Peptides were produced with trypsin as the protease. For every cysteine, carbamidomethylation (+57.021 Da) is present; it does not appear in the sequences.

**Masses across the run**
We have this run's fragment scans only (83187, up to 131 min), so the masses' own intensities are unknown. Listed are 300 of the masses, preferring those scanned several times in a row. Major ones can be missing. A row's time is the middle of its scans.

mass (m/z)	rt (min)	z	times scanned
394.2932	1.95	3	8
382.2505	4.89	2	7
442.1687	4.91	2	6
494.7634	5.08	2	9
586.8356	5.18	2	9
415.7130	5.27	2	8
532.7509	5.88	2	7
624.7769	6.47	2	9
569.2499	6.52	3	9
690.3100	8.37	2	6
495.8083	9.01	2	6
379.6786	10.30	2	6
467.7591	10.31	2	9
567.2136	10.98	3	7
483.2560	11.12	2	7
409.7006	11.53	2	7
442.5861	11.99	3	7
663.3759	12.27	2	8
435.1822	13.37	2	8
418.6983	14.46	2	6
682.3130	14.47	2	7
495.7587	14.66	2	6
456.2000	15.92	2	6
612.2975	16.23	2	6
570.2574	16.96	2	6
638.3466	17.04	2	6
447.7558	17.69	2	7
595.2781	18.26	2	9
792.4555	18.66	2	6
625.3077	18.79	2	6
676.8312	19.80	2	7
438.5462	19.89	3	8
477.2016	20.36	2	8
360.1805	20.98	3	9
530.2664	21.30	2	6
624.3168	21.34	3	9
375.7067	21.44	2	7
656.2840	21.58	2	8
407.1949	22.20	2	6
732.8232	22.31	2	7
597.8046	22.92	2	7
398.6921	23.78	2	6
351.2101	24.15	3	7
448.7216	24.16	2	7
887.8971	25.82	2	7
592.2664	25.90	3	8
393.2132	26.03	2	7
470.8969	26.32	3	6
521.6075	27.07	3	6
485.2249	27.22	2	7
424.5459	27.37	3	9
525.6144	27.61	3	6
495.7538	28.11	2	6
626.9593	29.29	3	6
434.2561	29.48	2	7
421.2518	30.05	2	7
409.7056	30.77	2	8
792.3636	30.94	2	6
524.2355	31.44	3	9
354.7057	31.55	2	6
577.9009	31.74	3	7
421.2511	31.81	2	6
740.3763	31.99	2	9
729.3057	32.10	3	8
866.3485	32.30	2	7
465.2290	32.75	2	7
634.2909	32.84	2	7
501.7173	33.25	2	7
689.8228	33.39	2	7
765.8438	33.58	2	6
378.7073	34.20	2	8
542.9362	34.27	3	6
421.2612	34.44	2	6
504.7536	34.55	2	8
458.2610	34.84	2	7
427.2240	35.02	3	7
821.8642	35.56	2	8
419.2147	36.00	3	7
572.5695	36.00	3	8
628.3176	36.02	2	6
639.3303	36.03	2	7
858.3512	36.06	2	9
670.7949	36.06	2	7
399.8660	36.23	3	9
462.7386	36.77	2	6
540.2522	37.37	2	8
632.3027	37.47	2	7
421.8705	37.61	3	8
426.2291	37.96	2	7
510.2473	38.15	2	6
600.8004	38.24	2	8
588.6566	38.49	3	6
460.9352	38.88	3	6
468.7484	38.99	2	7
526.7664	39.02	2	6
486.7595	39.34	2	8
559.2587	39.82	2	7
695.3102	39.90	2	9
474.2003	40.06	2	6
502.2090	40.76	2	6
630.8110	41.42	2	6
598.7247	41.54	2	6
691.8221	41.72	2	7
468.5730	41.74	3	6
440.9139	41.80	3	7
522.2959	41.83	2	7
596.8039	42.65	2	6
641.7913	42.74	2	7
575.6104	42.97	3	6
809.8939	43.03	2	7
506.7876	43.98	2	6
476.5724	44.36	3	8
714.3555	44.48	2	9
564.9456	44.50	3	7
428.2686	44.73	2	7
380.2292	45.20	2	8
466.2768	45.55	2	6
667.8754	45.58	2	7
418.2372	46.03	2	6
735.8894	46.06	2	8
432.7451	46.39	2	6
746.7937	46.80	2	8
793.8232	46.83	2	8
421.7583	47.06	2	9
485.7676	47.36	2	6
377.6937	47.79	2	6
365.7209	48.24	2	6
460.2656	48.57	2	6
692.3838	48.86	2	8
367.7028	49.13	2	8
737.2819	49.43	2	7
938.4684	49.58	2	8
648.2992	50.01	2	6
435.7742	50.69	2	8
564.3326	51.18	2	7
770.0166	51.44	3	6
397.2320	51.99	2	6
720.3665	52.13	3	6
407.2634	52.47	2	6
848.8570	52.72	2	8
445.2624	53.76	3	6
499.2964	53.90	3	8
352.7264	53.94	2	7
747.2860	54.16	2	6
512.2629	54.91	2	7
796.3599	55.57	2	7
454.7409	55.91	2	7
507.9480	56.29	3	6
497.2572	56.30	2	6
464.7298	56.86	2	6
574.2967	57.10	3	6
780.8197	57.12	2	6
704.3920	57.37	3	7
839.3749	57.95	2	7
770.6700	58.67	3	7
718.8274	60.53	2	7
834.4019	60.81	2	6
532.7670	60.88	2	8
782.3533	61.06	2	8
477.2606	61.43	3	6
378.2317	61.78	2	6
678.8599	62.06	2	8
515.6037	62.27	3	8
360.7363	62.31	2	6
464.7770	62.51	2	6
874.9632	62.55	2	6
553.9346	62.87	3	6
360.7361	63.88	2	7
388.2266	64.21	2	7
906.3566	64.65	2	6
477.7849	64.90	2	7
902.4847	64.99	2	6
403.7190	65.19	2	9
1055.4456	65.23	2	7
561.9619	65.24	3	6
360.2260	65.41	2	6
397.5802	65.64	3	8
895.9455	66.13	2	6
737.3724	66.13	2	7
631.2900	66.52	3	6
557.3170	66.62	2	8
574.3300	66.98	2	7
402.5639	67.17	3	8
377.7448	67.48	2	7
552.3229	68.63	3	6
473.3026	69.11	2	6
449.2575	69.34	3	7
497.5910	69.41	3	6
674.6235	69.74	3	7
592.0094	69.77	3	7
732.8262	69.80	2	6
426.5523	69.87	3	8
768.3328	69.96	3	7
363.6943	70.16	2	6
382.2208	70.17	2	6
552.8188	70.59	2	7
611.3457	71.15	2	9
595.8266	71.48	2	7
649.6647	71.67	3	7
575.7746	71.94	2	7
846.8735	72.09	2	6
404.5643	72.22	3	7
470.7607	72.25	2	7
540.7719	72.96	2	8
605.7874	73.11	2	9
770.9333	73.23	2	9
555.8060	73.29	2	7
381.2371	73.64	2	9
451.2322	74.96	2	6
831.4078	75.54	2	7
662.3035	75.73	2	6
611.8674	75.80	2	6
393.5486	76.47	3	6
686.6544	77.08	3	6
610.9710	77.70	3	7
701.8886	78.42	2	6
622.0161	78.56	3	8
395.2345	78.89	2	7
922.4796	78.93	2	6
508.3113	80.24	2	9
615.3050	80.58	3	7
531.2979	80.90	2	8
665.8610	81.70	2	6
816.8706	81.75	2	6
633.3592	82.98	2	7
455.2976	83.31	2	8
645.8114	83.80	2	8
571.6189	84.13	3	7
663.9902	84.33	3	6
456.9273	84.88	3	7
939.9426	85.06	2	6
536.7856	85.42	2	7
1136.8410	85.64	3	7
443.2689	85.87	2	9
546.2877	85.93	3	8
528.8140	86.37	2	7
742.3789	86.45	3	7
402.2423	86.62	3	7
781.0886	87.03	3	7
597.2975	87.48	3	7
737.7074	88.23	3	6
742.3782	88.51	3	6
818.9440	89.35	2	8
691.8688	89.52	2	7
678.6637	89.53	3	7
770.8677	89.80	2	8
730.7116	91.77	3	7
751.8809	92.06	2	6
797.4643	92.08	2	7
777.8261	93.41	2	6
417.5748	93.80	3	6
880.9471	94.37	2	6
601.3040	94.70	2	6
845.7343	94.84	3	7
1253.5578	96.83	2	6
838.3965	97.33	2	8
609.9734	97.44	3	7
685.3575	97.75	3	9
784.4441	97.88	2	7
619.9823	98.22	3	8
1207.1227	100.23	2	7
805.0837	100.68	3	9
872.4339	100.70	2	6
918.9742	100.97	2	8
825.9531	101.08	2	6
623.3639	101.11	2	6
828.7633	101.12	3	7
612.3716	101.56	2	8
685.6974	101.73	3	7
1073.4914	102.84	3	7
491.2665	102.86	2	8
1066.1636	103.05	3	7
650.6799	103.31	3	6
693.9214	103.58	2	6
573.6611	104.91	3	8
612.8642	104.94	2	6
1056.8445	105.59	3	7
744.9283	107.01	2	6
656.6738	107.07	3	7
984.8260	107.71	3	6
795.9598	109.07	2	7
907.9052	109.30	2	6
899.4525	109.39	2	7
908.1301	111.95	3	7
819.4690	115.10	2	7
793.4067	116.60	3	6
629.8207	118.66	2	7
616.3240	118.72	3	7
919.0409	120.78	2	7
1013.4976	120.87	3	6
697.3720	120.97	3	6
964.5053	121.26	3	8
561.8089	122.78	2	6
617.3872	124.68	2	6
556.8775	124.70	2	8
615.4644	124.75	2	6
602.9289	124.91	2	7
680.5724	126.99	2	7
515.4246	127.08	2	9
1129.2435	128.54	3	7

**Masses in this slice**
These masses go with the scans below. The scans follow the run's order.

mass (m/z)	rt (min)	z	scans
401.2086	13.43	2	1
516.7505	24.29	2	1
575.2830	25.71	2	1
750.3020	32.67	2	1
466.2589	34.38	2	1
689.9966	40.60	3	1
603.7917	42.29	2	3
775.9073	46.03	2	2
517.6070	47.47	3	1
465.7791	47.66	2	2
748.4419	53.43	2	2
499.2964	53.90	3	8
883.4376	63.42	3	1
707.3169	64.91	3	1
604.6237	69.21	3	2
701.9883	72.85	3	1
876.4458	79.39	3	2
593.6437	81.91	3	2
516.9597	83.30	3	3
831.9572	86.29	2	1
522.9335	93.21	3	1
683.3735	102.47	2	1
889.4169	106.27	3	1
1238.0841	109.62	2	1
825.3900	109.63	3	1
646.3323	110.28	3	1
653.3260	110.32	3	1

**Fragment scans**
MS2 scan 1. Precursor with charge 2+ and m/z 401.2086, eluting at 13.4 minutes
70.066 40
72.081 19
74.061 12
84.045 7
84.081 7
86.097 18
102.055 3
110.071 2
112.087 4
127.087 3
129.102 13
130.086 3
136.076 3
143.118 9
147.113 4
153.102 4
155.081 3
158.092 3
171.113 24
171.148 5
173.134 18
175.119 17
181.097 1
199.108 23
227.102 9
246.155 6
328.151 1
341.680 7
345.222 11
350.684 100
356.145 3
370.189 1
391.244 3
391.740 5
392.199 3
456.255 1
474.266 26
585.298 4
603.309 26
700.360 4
Fragment assignments: y1 175.119; y2 246.155; y3 345.222; y4 474.266; y5 603.309; y6 700.360; y6^2+ 350.684; b2 199.108; b3 328.151; y1-17 158.092; y4-18 456.255; y5-18 585.298; y6-18^2+ 341.680; b2-18 181.097; a1 74.061; a2 171.113; precursor-18^2+ 392.199; int(PE) 227.102; int(PEE) 356.145; immonium P 70.066; immonium V 72.081; immonium E-18 84.045; immonium E 102.055; immonium R-17 112.087
Possible identities:
1) TPEEVAR (firm)

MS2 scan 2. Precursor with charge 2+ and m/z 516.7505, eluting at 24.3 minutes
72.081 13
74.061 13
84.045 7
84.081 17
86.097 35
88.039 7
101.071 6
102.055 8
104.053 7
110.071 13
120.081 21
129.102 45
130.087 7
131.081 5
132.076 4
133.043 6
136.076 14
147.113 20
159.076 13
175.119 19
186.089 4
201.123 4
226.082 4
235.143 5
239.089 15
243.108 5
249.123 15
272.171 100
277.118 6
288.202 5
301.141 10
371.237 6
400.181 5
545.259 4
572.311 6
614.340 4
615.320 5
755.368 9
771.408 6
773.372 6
Fragment assignments: y1 175.119; y7 773.372; b6 545.259; y7-18 755.368; a1 74.061; immonium V 72.081; immonium E-18 84.045; immonium D 88.039; immonium E 102.055
Possible identities:
1) TSAGEVTPDR (tentative)

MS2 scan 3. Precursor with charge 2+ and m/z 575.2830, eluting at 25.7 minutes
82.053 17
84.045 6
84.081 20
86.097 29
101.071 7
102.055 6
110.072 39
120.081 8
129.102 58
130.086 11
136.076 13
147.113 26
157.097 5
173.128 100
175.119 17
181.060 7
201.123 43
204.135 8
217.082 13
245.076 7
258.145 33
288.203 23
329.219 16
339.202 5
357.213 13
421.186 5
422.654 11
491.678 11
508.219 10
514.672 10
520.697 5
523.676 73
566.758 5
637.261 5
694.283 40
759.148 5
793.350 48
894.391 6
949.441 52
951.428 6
Fragment assignments: y1 147.113; y2 204.135; y4 421.186; y5 508.219; y6 637.261; y7 694.283; y8 793.350; y10 949.441; b2 201.123; b3 258.145; b4 357.213; y1-18 129.102; y1-17 130.086; b4-18 339.202; a2 173.128; a4 329.219; int(VG) 157.097; int(ES) 217.082; immonium E-18 84.045; immonium K-17 84.081; immonium E 102.055
Possible identities:
1) TVGVVGESGCGK (firm)

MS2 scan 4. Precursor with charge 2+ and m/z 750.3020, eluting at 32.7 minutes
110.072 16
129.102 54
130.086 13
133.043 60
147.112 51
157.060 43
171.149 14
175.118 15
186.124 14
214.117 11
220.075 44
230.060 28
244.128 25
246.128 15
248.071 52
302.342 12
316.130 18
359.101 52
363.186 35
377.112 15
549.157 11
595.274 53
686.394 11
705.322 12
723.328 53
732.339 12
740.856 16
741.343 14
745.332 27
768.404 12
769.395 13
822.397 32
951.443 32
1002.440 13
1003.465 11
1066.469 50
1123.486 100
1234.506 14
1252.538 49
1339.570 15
Fragment assignments: y1 147.112; y3 363.186; y5 595.274; y6 723.328; y7 822.397; y8 951.443; y9 1066.469; y10 1123.486; y11 1252.538; y12 1339.570; b2 248.071; b3 377.112; b5 549.157; y1-18 129.102; y1-17 130.086; y6-18 705.322; y11-18 1234.506; b2-18 230.060; b3-18 359.101; a1 133.043; a2 220.075
Possible identities:
1) CSEGDEVQTMSEK (firm)

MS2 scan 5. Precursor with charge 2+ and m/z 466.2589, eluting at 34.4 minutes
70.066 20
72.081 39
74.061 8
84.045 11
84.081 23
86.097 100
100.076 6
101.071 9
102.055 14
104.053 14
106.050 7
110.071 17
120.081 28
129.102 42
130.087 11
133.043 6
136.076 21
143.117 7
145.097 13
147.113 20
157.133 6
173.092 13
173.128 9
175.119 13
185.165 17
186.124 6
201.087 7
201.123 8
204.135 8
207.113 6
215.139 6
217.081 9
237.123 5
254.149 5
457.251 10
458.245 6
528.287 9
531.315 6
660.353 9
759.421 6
Fragment assignments: y1 147.113; y5 531.315; y6 660.353; y7 759.421; b2 173.092; y1-18 129.102; y1-17 130.087; b3-18 254.149; a2 145.097; precursor-18^2+ 457.251; int(TV-28) 173.128; int(EA) 201.087; int(TV) 201.123; immonium V 72.081; immonium T 74.061; immonium E-18 84.045; immonium K-17 84.081; immonium L/I 86.097; immonium E 102.055
Possible identities:
1) ATVEALAEK (fair)

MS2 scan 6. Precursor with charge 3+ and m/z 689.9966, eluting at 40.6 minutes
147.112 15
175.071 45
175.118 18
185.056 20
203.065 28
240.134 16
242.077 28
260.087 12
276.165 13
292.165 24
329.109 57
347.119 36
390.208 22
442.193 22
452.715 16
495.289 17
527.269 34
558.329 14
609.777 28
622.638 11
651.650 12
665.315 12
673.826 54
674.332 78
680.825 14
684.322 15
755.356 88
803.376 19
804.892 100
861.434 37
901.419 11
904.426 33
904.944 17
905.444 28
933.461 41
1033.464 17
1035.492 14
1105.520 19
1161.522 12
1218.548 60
Fragment assignments: y1 175.118; y2 276.165; y3 390.208; y4 527.269; y5 674.332; y6 803.376; y7 904.426; y7^2+ 452.715; y8 1033.464; y9 1161.522; y10 1218.548; y10^2+ 609.777; y11^2+ 673.826; y12^2+ 755.356; y13^2+ 804.892; y14^2+ 861.434; y15^2+ 904.944; y16^2+ 933.461; y16^3+ 622.638; y17^3+ 651.650; b2 203.065; b3 260.087; b4 347.119; b10 1035.492; y11-17^2+ 665.315; b2-18 185.056; b3-18 242.077; b4-18 329.109; b5-18 442.193; a2 175.071; precursor-17^3+ 684.322; int(YK) 292.165; y15^2+ iso1 905.444
Possible identities:
1) DSGSIVYKGQETEFHNTR (firm)

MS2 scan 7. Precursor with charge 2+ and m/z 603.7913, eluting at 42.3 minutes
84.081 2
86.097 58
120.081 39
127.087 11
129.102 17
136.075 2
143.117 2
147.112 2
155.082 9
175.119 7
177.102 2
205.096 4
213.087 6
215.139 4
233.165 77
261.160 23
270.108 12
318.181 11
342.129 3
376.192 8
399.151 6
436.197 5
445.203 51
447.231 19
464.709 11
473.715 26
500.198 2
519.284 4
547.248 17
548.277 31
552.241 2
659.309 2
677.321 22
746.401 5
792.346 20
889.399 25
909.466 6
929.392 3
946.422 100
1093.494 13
Fragment assignments: y1 175.119; y3 376.192; y4 447.231; y5 548.277; y6 677.321; y7 792.346; y8 889.399; y8^2+ 445.203; y9 946.422; y9^2+ 473.715; y10 1093.494; y10^2+ 547.248; b2 261.160; b3 318.181; b6 659.309; y8-18^2+ 436.197; y9-17 929.392; y9-18^2+ 464.709; a2 233.165; int(GP-28) 127.087; int(GP) 155.082; int(FG-28) 177.102; int(FG) 205.096; int(PD) 213.087; int(GPD) 270.108; int(PDE) 342.129; int(GPDE) 399.151; immonium L/I 86.097; immonium F 120.081
Possible identities:
1) IFGPDETASNR (firm)

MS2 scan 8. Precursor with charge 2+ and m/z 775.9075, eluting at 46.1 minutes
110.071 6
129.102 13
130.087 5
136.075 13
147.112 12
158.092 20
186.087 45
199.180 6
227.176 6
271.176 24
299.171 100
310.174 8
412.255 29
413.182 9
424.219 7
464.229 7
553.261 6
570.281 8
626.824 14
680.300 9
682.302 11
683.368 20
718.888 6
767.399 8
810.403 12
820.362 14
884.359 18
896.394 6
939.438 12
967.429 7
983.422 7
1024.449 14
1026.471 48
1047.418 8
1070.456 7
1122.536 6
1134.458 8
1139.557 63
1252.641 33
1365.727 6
Fragment assignments: y1 147.112; y2 310.174; y3 424.219; y4 553.261; y5 682.302; y6 810.403; y7 939.438; y8 1026.471; y9 1139.557; y9^2+ 570.281; y10 1252.641; y10^2+ 626.824; y11 1365.727; y11^2+ 683.368; y12^2+ 718.888; b2 186.087; b3 299.171; b4 412.255; y1-18 129.102; y1-17 130.087; y9-17 1122.536; a2 158.092; a3 271.176; precursor-17^2+ 767.399; int(LL-28) 199.180; int(LL) 227.176; immonium Y 136.075
Possible identities:
1) NALLLSEKEENYK (tentative)
2) NALILSEKEENYK (tentative)
Likely also present: TLHPDNM(ox)AAGPASYGM(ox)TDTMGR, charge 3, m/z 776.00; its peaks: y4 464.229; y6 680.300; y8 884.359; b8 896.394; b9 967.429; b10 1024.449; y9 1047.418; y10 1134.458

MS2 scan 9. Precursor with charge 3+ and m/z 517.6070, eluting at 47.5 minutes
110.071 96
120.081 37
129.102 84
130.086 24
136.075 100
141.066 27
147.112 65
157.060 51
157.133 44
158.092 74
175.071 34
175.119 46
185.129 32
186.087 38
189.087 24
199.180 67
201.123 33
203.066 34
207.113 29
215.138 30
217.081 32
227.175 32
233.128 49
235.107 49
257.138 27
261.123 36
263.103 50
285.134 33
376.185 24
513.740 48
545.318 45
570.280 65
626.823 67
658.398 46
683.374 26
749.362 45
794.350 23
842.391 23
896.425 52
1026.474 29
Fragment assignments: y1 147.112; y8 1026.474; y8^2+ 513.740; y9^2+ 570.280; y10^2+ 626.823; b2 186.087; y1-18 129.102; y1-17 130.086; a2 158.092; immonium Y 136.075
Possible identities:
1) NALLLSEKEENYK (tentative)
2) NALILSEKEENYK (tentative)

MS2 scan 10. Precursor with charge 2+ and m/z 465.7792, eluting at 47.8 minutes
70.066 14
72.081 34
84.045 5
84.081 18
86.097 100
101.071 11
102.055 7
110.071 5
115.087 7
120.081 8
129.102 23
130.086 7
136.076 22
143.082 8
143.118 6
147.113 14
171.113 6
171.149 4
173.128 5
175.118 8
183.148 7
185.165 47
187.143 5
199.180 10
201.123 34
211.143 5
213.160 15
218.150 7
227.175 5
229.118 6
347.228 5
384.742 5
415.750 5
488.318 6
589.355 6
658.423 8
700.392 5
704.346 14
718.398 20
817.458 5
Fragment assignments: y1 147.113; y3 347.228; y5 589.355; y6 718.398; y7 817.458; b2 213.160; y1-18 129.102; y1-17 130.086; y6-18 700.392; a2 185.165; int(TV-28) 173.128; int(TV) 201.123; int(VE) 229.118; immonium V 72.081; immonium E-18 84.045; immonium K-17 84.081; immonium L/I 86.097; immonium E 102.055
Possible identities:
1) IVEIETVK (firm)

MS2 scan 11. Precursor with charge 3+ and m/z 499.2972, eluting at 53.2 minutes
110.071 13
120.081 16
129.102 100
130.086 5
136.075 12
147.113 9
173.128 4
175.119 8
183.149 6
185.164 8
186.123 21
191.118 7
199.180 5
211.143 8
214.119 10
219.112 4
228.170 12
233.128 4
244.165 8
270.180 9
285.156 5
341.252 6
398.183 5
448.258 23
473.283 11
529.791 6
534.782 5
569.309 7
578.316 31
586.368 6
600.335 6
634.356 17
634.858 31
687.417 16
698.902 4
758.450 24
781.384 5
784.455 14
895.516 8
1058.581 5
Fragment assignments: y1 175.119; y4 473.283; y5 586.368; y6 687.417; y7 758.450; y8 895.516; y8^2+ 448.258; y9 1058.581; y9^2+ 529.791; y10^2+ 578.316; y11^2+ 634.858; y12^2+ 698.902; b2 228.170; b3 341.252; y10-18^2+ 569.309; b2-17 211.143; int(PYH) 398.183; immonium H 110.071; immonium Y 136.075
Possible identities:
1) VKLPYHATLGIQR (firm)

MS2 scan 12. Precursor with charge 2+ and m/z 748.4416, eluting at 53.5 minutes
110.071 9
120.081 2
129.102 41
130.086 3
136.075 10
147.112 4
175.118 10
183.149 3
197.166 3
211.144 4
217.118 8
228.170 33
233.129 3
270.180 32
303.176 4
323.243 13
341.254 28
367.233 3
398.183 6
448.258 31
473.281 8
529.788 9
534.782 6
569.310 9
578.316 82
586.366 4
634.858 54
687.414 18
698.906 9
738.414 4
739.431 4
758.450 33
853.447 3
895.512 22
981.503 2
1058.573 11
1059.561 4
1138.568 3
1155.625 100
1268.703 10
The same neutral mass as scan 11, in a different charge state and at about the same time. Shared peaks include scan 11's y7, y8, y8^2+, y9, y9^2+, y10^2+, y11^2+ and y12^2+.
Fragment assignments: y1 175.118; y2 303.176; y4 473.281; y5 586.366; y6 687.414; y7 758.450; y8 895.512; y8^2+ 448.258; y9 1058.573; y9^2+ 529.788; y10 1155.625; y10^2+ 578.316; y11 1268.703; y11^2+ 634.858; y12^2+ 698.906; b2 228.170; b3 341.254; y10-18^2+ 569.310; b2-17 211.144; b3-18 323.243; precursor-18^2+ 739.431; int(PYH) 398.183; immonium H 110.071; immonium Y 136.075
Possible identities:
1) VKLPYHATLGIQR (firm)

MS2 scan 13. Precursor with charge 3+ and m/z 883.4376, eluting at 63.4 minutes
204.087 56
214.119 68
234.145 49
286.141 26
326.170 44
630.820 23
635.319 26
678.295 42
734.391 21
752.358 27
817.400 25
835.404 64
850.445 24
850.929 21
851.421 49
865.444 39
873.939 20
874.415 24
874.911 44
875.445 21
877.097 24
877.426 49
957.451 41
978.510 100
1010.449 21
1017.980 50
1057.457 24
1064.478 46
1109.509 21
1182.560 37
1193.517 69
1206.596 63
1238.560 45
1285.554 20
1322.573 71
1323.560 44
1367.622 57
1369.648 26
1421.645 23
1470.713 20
Fragment assignments: y2 234.145; y6 635.319; y7 734.391; y9 978.510; y12 1206.596; y13 1369.648; y14 1470.713; y20^2+ 1017.980; b3 214.119; b18^2+ 835.404; b20^2+ 957.451; y17-18^2+ 874.415; b10-17 865.444; b14-18^2+ 630.820; b19-18^2+ 874.911; precursor-18^3+ 877.097; precursor-17^3+ 877.426
Possible identities:
1) AAAASLKPGDHGTTYGGNPFVCAAVSK with an M+1 precursor (good)

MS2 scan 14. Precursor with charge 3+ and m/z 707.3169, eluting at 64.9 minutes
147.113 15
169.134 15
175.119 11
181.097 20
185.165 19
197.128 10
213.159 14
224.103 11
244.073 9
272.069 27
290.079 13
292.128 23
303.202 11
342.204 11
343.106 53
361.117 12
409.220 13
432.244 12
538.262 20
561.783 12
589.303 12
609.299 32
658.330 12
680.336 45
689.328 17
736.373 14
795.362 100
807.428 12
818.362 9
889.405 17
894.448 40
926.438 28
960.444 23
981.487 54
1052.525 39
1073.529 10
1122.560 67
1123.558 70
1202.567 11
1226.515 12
Fragment assignments: y1 175.119; y3 409.220; y4 538.262; y5 609.299; y6 680.336; y7 795.362; b5 589.303; b6 736.373; b10 1226.515
Possible identities:
1) AKEM(ox)IFTCDNVDAAEAYR (firm)

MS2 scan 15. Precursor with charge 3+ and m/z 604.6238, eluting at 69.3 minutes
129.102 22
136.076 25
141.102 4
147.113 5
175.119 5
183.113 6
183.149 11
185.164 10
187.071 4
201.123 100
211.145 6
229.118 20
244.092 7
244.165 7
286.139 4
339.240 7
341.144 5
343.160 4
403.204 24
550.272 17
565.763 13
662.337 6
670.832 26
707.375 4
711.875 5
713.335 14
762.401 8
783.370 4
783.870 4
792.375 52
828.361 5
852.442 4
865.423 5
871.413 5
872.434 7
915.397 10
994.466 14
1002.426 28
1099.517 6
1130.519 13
Fragment assignments: y1 175.119; y4 403.204; y5 550.272; y6 713.335; y7 828.361; y8 915.397; y9 1002.426; y10 1130.519; y10^2+ 565.763; y12^2+ 670.832; y15^2+ 792.375; b2 229.118; b3 286.139; b4 343.160; b11 1099.517; y15-18^2+ 783.370; a2 201.123; int(PI-28) 183.149; int(GE) 187.071; int(PI) 211.145; int(GGE) 244.092; int(PIK) 339.240; int(GGEP) 341.144; immonium Y 136.076; y15-18^2+ iso1 783.870
Possible identities:
1) DLGGEPIKSSDYFGNGR (firm)

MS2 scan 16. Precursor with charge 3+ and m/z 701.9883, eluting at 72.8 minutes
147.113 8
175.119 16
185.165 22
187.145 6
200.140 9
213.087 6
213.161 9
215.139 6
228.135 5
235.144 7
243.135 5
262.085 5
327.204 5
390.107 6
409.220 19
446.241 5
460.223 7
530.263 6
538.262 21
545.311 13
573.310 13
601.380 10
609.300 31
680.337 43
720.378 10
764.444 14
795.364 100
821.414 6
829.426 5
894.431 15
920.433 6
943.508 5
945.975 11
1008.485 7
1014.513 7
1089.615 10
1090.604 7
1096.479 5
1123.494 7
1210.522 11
Against scan 14, this peptide measures about 15.99 Da lighter. Recurring here: that scan's y1, y3, y4, y5, y6 and y7. Shifted by that mass: scan 14's b5 to 573.310, b6 to 720.378, b10 to 1210.522.
Fragment assignments: y1 175.119; y3 409.220; y4 538.262; y5 609.300; y6 680.337; y7 795.364; y8 894.431; y9 1008.485; y10 1123.494; b2 200.140; b4 460.223; b5 573.310; b6 720.378; b9 1096.479; b10 1210.522; a5 545.311; int(TC) 262.085; int(CDN) 390.107
Possible identities:
1) AKEMIFTCDNVDAAEAYR (firm)
Likely also present: VINLDKDSEPDIYNAIKR, charge 3, m/z 701.71; its peaks: b2 213.161; b3 327.204; y5 601.380; y6 764.444; b9 1014.513

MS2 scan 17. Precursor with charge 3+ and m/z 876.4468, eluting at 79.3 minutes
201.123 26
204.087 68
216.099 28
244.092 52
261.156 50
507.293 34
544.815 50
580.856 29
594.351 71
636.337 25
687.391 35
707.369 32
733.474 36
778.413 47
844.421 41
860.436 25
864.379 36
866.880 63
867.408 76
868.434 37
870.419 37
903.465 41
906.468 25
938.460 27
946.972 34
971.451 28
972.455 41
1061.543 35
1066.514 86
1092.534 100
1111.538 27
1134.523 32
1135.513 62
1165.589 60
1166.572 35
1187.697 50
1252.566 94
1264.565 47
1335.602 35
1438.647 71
Fragment assignments: y2 261.156; y4 507.293; y5 636.337; y6 707.369; y7 778.413; y8 906.468; y10 1092.534; y11 1252.566; y12 1438.647; b7 733.474; b11^2+ 544.815; b12 1187.697; b12^2+ 594.351; b13^2+ 687.391; b16^2+ 860.436
Possible identities:
1) KAIVAHIGPSNVWCGEQAAEFVNK with an M+2 precursor (good)

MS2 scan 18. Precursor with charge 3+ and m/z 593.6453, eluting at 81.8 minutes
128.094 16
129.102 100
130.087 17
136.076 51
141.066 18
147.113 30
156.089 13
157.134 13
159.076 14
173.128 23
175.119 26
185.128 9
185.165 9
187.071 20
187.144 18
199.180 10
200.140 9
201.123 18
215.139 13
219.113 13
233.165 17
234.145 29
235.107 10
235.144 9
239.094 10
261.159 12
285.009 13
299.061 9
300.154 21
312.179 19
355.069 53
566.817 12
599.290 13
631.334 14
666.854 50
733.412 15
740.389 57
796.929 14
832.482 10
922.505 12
Fragment assignments: y1 147.113; y2 234.145; y7 733.412; y8 832.482; y11^2+ 566.817; y12^2+ 631.334; y13^2+ 666.854; y14^2+ 740.389; y15^2+ 796.929; b2 187.071; b3 300.154; y1-18 129.102; y1-17 130.087; y4-17^2+ 201.123; a2 159.076
Possible identities:
1) ADIFAEGDKVDVTAISK (firm)

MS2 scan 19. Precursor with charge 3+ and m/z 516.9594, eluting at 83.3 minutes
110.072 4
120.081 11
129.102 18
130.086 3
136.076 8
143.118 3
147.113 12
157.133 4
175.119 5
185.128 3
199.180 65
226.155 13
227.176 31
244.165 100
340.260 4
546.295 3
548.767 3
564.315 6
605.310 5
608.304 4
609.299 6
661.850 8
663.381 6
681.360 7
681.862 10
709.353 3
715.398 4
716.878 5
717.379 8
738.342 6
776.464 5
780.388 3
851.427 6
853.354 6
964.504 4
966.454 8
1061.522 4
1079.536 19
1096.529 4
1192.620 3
Fragment assignments: y1 147.113; y2 244.165; y7 715.398; y10 1096.529; y10^2+ 548.767; y11^2+ 605.310; y12^2+ 661.850; b2 227.176; b3 340.260; y1-18 129.102; y1-17 130.086; y2-18 226.155; a2 199.180; int(AL-28) 157.133; int(AL) 185.128; immonium H 110.072
Possible identities:
1) LLLLDEHTAALDPK (good)

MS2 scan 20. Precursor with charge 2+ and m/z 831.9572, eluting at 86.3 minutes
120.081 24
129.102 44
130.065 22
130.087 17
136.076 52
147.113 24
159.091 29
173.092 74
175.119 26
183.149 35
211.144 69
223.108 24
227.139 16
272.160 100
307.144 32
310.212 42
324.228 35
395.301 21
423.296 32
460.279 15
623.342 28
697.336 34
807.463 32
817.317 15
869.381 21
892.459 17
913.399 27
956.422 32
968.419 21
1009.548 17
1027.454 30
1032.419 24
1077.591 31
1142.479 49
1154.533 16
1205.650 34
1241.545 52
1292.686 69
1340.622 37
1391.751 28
Fragment assignments: y1 147.113; y4 460.279; y5 623.342; y7 807.463; y10 1077.591; y12 1205.650; y13 1292.686; y14 1391.751; b2 173.092; b3 272.160; y1-18 129.102; y1-17 130.087; immonium Y 136.076
Possible identities:
1) TAVVSGAGNVAIYAIEK (firm)

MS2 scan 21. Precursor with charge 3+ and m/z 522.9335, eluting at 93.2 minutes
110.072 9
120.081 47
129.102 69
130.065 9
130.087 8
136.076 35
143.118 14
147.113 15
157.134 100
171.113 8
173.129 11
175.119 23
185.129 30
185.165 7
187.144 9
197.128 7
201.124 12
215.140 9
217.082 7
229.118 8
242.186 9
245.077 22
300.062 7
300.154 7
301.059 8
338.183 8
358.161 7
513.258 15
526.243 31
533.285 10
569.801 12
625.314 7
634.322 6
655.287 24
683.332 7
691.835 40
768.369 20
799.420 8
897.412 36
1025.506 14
Fragment assignments: y1 175.119; y2 338.183; y4 526.243; y5 655.287; y6 768.369; y7 897.412; y8 1025.506; y8^2+ 513.258; y9^2+ 569.801; y10^2+ 634.322; y11^2+ 691.835; b2 185.129; b3 300.154; b7 799.420; y10-18^2+ 625.314; a2 157.134; int(LD-28) 201.124; int(DE-28) 217.082; int(LD) 229.118; int(LK) 242.186; int(DE) 245.077; int(LDE) 358.161; immonium Y 136.076
Possible identities:
1) ALDELKEIEGMYR (firm)

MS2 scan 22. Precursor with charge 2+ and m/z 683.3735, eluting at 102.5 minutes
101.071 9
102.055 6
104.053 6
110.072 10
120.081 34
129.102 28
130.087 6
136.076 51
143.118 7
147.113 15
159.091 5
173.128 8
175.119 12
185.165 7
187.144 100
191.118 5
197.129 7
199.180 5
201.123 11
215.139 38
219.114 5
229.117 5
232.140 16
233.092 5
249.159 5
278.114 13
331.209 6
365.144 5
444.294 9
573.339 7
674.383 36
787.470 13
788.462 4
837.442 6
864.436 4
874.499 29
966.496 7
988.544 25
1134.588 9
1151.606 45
Fragment assignments: y1 175.119; y2 232.140; y3 331.209; y4 444.294; y5 573.339; y6 674.383; y7 787.470; y8 874.499; y9 988.544; y10 1151.606; b2 215.139; b2-18 197.129; a2 187.144; int(SI-28) 173.128; int(SI) 201.123; int(YN) 278.114; int(YNS) 365.144; immonium E 102.055; immonium Y 136.076
Possible identities:
1) TIYNSITELVGR (firm)

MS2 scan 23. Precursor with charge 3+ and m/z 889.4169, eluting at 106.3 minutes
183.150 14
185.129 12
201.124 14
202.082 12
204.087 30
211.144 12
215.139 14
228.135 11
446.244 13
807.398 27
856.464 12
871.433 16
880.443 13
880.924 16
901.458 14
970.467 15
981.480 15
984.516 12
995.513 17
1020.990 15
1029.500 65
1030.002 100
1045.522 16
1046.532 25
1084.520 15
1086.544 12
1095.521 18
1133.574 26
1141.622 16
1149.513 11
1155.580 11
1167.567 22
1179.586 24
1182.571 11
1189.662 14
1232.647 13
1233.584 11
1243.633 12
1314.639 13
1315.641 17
Fragment assignments: y8 995.513; y10 1167.567; y11 1314.639; y17^2+ 981.480; y18^2+ 1030.002; y19^2+ 1095.521; y21^2+ 1182.571; y7-17^2+ 446.244; y18-18^2+ 1020.990; y11 iso1 1315.641
Possible identities:
1) VSNSSMPSLFN(deam)GQFGDSLKETFDR with an M+2 precursor (fair)
2) VSN(deam)SSMPSLFNGQFGDSLKETFDR with an M+2 precursor (speculative)

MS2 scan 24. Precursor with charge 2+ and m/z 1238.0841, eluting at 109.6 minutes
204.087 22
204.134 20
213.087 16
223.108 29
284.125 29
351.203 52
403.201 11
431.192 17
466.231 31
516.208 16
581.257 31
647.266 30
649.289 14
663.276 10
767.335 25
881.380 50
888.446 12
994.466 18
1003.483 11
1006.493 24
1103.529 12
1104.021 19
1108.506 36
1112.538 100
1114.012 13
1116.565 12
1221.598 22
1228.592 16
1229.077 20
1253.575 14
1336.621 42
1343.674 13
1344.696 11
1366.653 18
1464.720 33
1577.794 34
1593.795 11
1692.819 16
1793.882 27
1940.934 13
Fragment assignments: y2 204.134; y3 351.203; y4 466.231; y5 581.257; y6 767.335; y7 881.380; y8 994.466; y9 1108.506; y10 1221.598; y11 1336.621; y12 1464.720; y13 1577.794; y14 1692.819; y15 1793.882; y16 1940.934; y17^2+ 1006.493; y19^2+ 1112.538; b11 1253.575; b12 1366.653; b14 1593.795; y15-18^2+ 888.446; y19-18^2+ 1103.529; y19-17^2+ 1104.021; b5-18 516.208; b6-18 663.276; a2 223.108; precursor-18^2+ 1228.592; precursor-17^2+ 1229.077; int(PD) 213.087; int(PDA) 284.125; int(PDAF) 431.192; int(PDAFTD) 647.266
Possible identities:
1) SYPDAFTDLKDININWDDFGK with an M+1 precursor (firm)

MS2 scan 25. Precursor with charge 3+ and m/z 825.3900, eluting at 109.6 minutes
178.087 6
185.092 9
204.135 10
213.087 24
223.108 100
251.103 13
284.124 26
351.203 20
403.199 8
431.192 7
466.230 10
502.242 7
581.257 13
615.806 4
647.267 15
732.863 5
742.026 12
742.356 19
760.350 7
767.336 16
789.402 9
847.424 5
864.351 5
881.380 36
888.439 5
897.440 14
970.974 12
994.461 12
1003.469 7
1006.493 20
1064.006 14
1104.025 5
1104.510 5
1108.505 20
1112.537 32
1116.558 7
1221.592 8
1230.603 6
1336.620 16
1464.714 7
Fragment assignments: y2 204.135; y3 351.203; y4 466.230; y5 581.257; y6 767.336; y7 881.380; y8 994.461; y9 1108.505; y10 1221.592; y11 1336.620; y12 1464.714; y12^2+ 732.863; y13^2+ 789.402; y15^2+ 897.440; y16^2+ 970.974; y17^2+ 1006.493; y18^2+ 1064.006; y19^2+ 1112.537; y19^3+ 742.026; b2 251.103; y7-17 864.351; y15-18^2+ 888.439; y19-17^2+ 1104.025; a2 223.108; int(PD-28) 185.092; int(PD) 213.087; int(PDA) 284.124; int(PDAF) 431.192; int(PDAFTD) 647.267; y19^3+ iso1 742.356
Possible identities:
1) SYPDAFTDLKDININWDDFGK (firm)

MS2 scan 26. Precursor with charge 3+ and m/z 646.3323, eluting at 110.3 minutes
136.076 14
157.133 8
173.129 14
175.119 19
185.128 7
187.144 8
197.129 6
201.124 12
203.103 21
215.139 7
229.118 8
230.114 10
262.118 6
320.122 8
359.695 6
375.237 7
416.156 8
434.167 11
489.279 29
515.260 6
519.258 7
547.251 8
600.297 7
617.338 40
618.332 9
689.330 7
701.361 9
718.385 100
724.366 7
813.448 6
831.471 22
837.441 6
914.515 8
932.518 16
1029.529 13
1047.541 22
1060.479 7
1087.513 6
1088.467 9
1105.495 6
Fragment assignments: y1 175.119; y3 375.237; y4 489.279; y5 617.338; y6 718.385; y6^2+ 359.695; y7 831.471; y8 932.518; y9 1047.541; b3 262.118; b5 434.167; b6 547.251; b8 689.330; y6-17 701.361; y7-18 813.448; y8-18 914.515; y9-18 1029.529; b5-18 416.156; b12-18 1087.513; a6 519.258; int(IA-28) 157.133; int(SL-28) 173.129; int(IA) 185.128; int(TL-28) 187.144; int(TL-18) 197.129; int(SL) 201.124; int(TL) 215.139; int(DI) 229.118; int(TQ) 230.114; int(FGD) 320.122
Possible identities:
1) GGFGDIAASLDTLTQNTVR with an M+1 precursor (firm)

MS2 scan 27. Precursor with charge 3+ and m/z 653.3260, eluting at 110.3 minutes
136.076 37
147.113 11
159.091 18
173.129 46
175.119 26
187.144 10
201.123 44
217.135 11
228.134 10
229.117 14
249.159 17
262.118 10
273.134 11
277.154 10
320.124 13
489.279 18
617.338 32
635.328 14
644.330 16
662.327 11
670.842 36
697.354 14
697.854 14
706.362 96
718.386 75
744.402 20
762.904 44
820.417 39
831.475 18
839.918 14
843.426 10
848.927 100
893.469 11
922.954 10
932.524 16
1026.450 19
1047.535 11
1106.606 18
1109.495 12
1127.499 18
Fragment assignments: y1 175.119; y4 489.279; y5 617.338; y6 718.386; y7 831.475; y8 932.524; y11^2+ 635.328; y12^2+ 670.842; y13^2+ 706.362; y14^2+ 762.904; y15^2+ 820.417; y16^2+ 848.927; b3 262.118; b11 1026.450; b12 1127.499; y12-17^2+ 662.327; y13-18^2+ 697.354; y13-17^2+ 697.854; y16-18^2+ 839.918; b12-18 1109.495; int(SL-28) 173.129; int(SL) 201.123; int(DI) 229.117; int(FGD) 320.124
Possible identities:
1) GGFGDIAASLDTLTQNTVR with a sodium ion in place of a proton (+21.982 Da); the site is not settled (good)

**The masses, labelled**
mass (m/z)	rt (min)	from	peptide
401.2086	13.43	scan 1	TPEEVAR
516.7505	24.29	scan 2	TSAGEVTPDR (uncertain)
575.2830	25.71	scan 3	TVGVVGESGCGK
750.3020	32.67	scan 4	CSEGDEVQTMSEK
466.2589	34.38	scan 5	ATVEALAEK (uncertain)
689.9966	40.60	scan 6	DSGSIVYKGQETEFHNTR
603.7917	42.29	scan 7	IFGPDETASNR
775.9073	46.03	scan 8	NALLLSEKEENYK (I or L uncertain)
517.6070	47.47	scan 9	NALLLSEKEENYK (I or L uncertain)
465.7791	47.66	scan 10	IVEIETVK
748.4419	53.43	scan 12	VKLPYHATLGIQR
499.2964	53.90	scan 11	VKLPYHATLGIQR
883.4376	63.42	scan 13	AAAASLKPGDHGTTYGGNPFVCAAVSK with an M+1 precursor
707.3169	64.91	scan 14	AKEM(ox)IFTCDNVDAAEAYR
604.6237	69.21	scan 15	DLGGEPIKSSDYFGNGR
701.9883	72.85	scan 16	AKEMIFTCDNVDAAEAYR
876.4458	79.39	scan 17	KAIVAHIGPSNVWCGEQAAEFVNK with an M+2 precursor
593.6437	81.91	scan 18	ADIFAEGDKVDVTAISK
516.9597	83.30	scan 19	LLLLDEHTAALDPK
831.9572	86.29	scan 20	TAVVSGAGNVAIYAIEK
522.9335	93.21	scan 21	ALDELKEIEGMYR
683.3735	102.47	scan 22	TIYNSITELVGR
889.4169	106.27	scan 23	VSNSSMPSLFN(deam)GQFGDSLKETFDR with an M+2 precursor (uncertain)
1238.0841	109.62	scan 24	SYPDAFTDLKDININWDDFGK with an M+1 precursor
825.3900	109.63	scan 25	SYPDAFTDLKDININWDDFGK
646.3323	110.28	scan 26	GGFGDIAASLDTLTQNTVR with an M+1 precursor
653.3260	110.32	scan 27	GGFGDIAASLDTLTQNTVR + a sodium ion in place of a proton (+21.982 Da) (site open)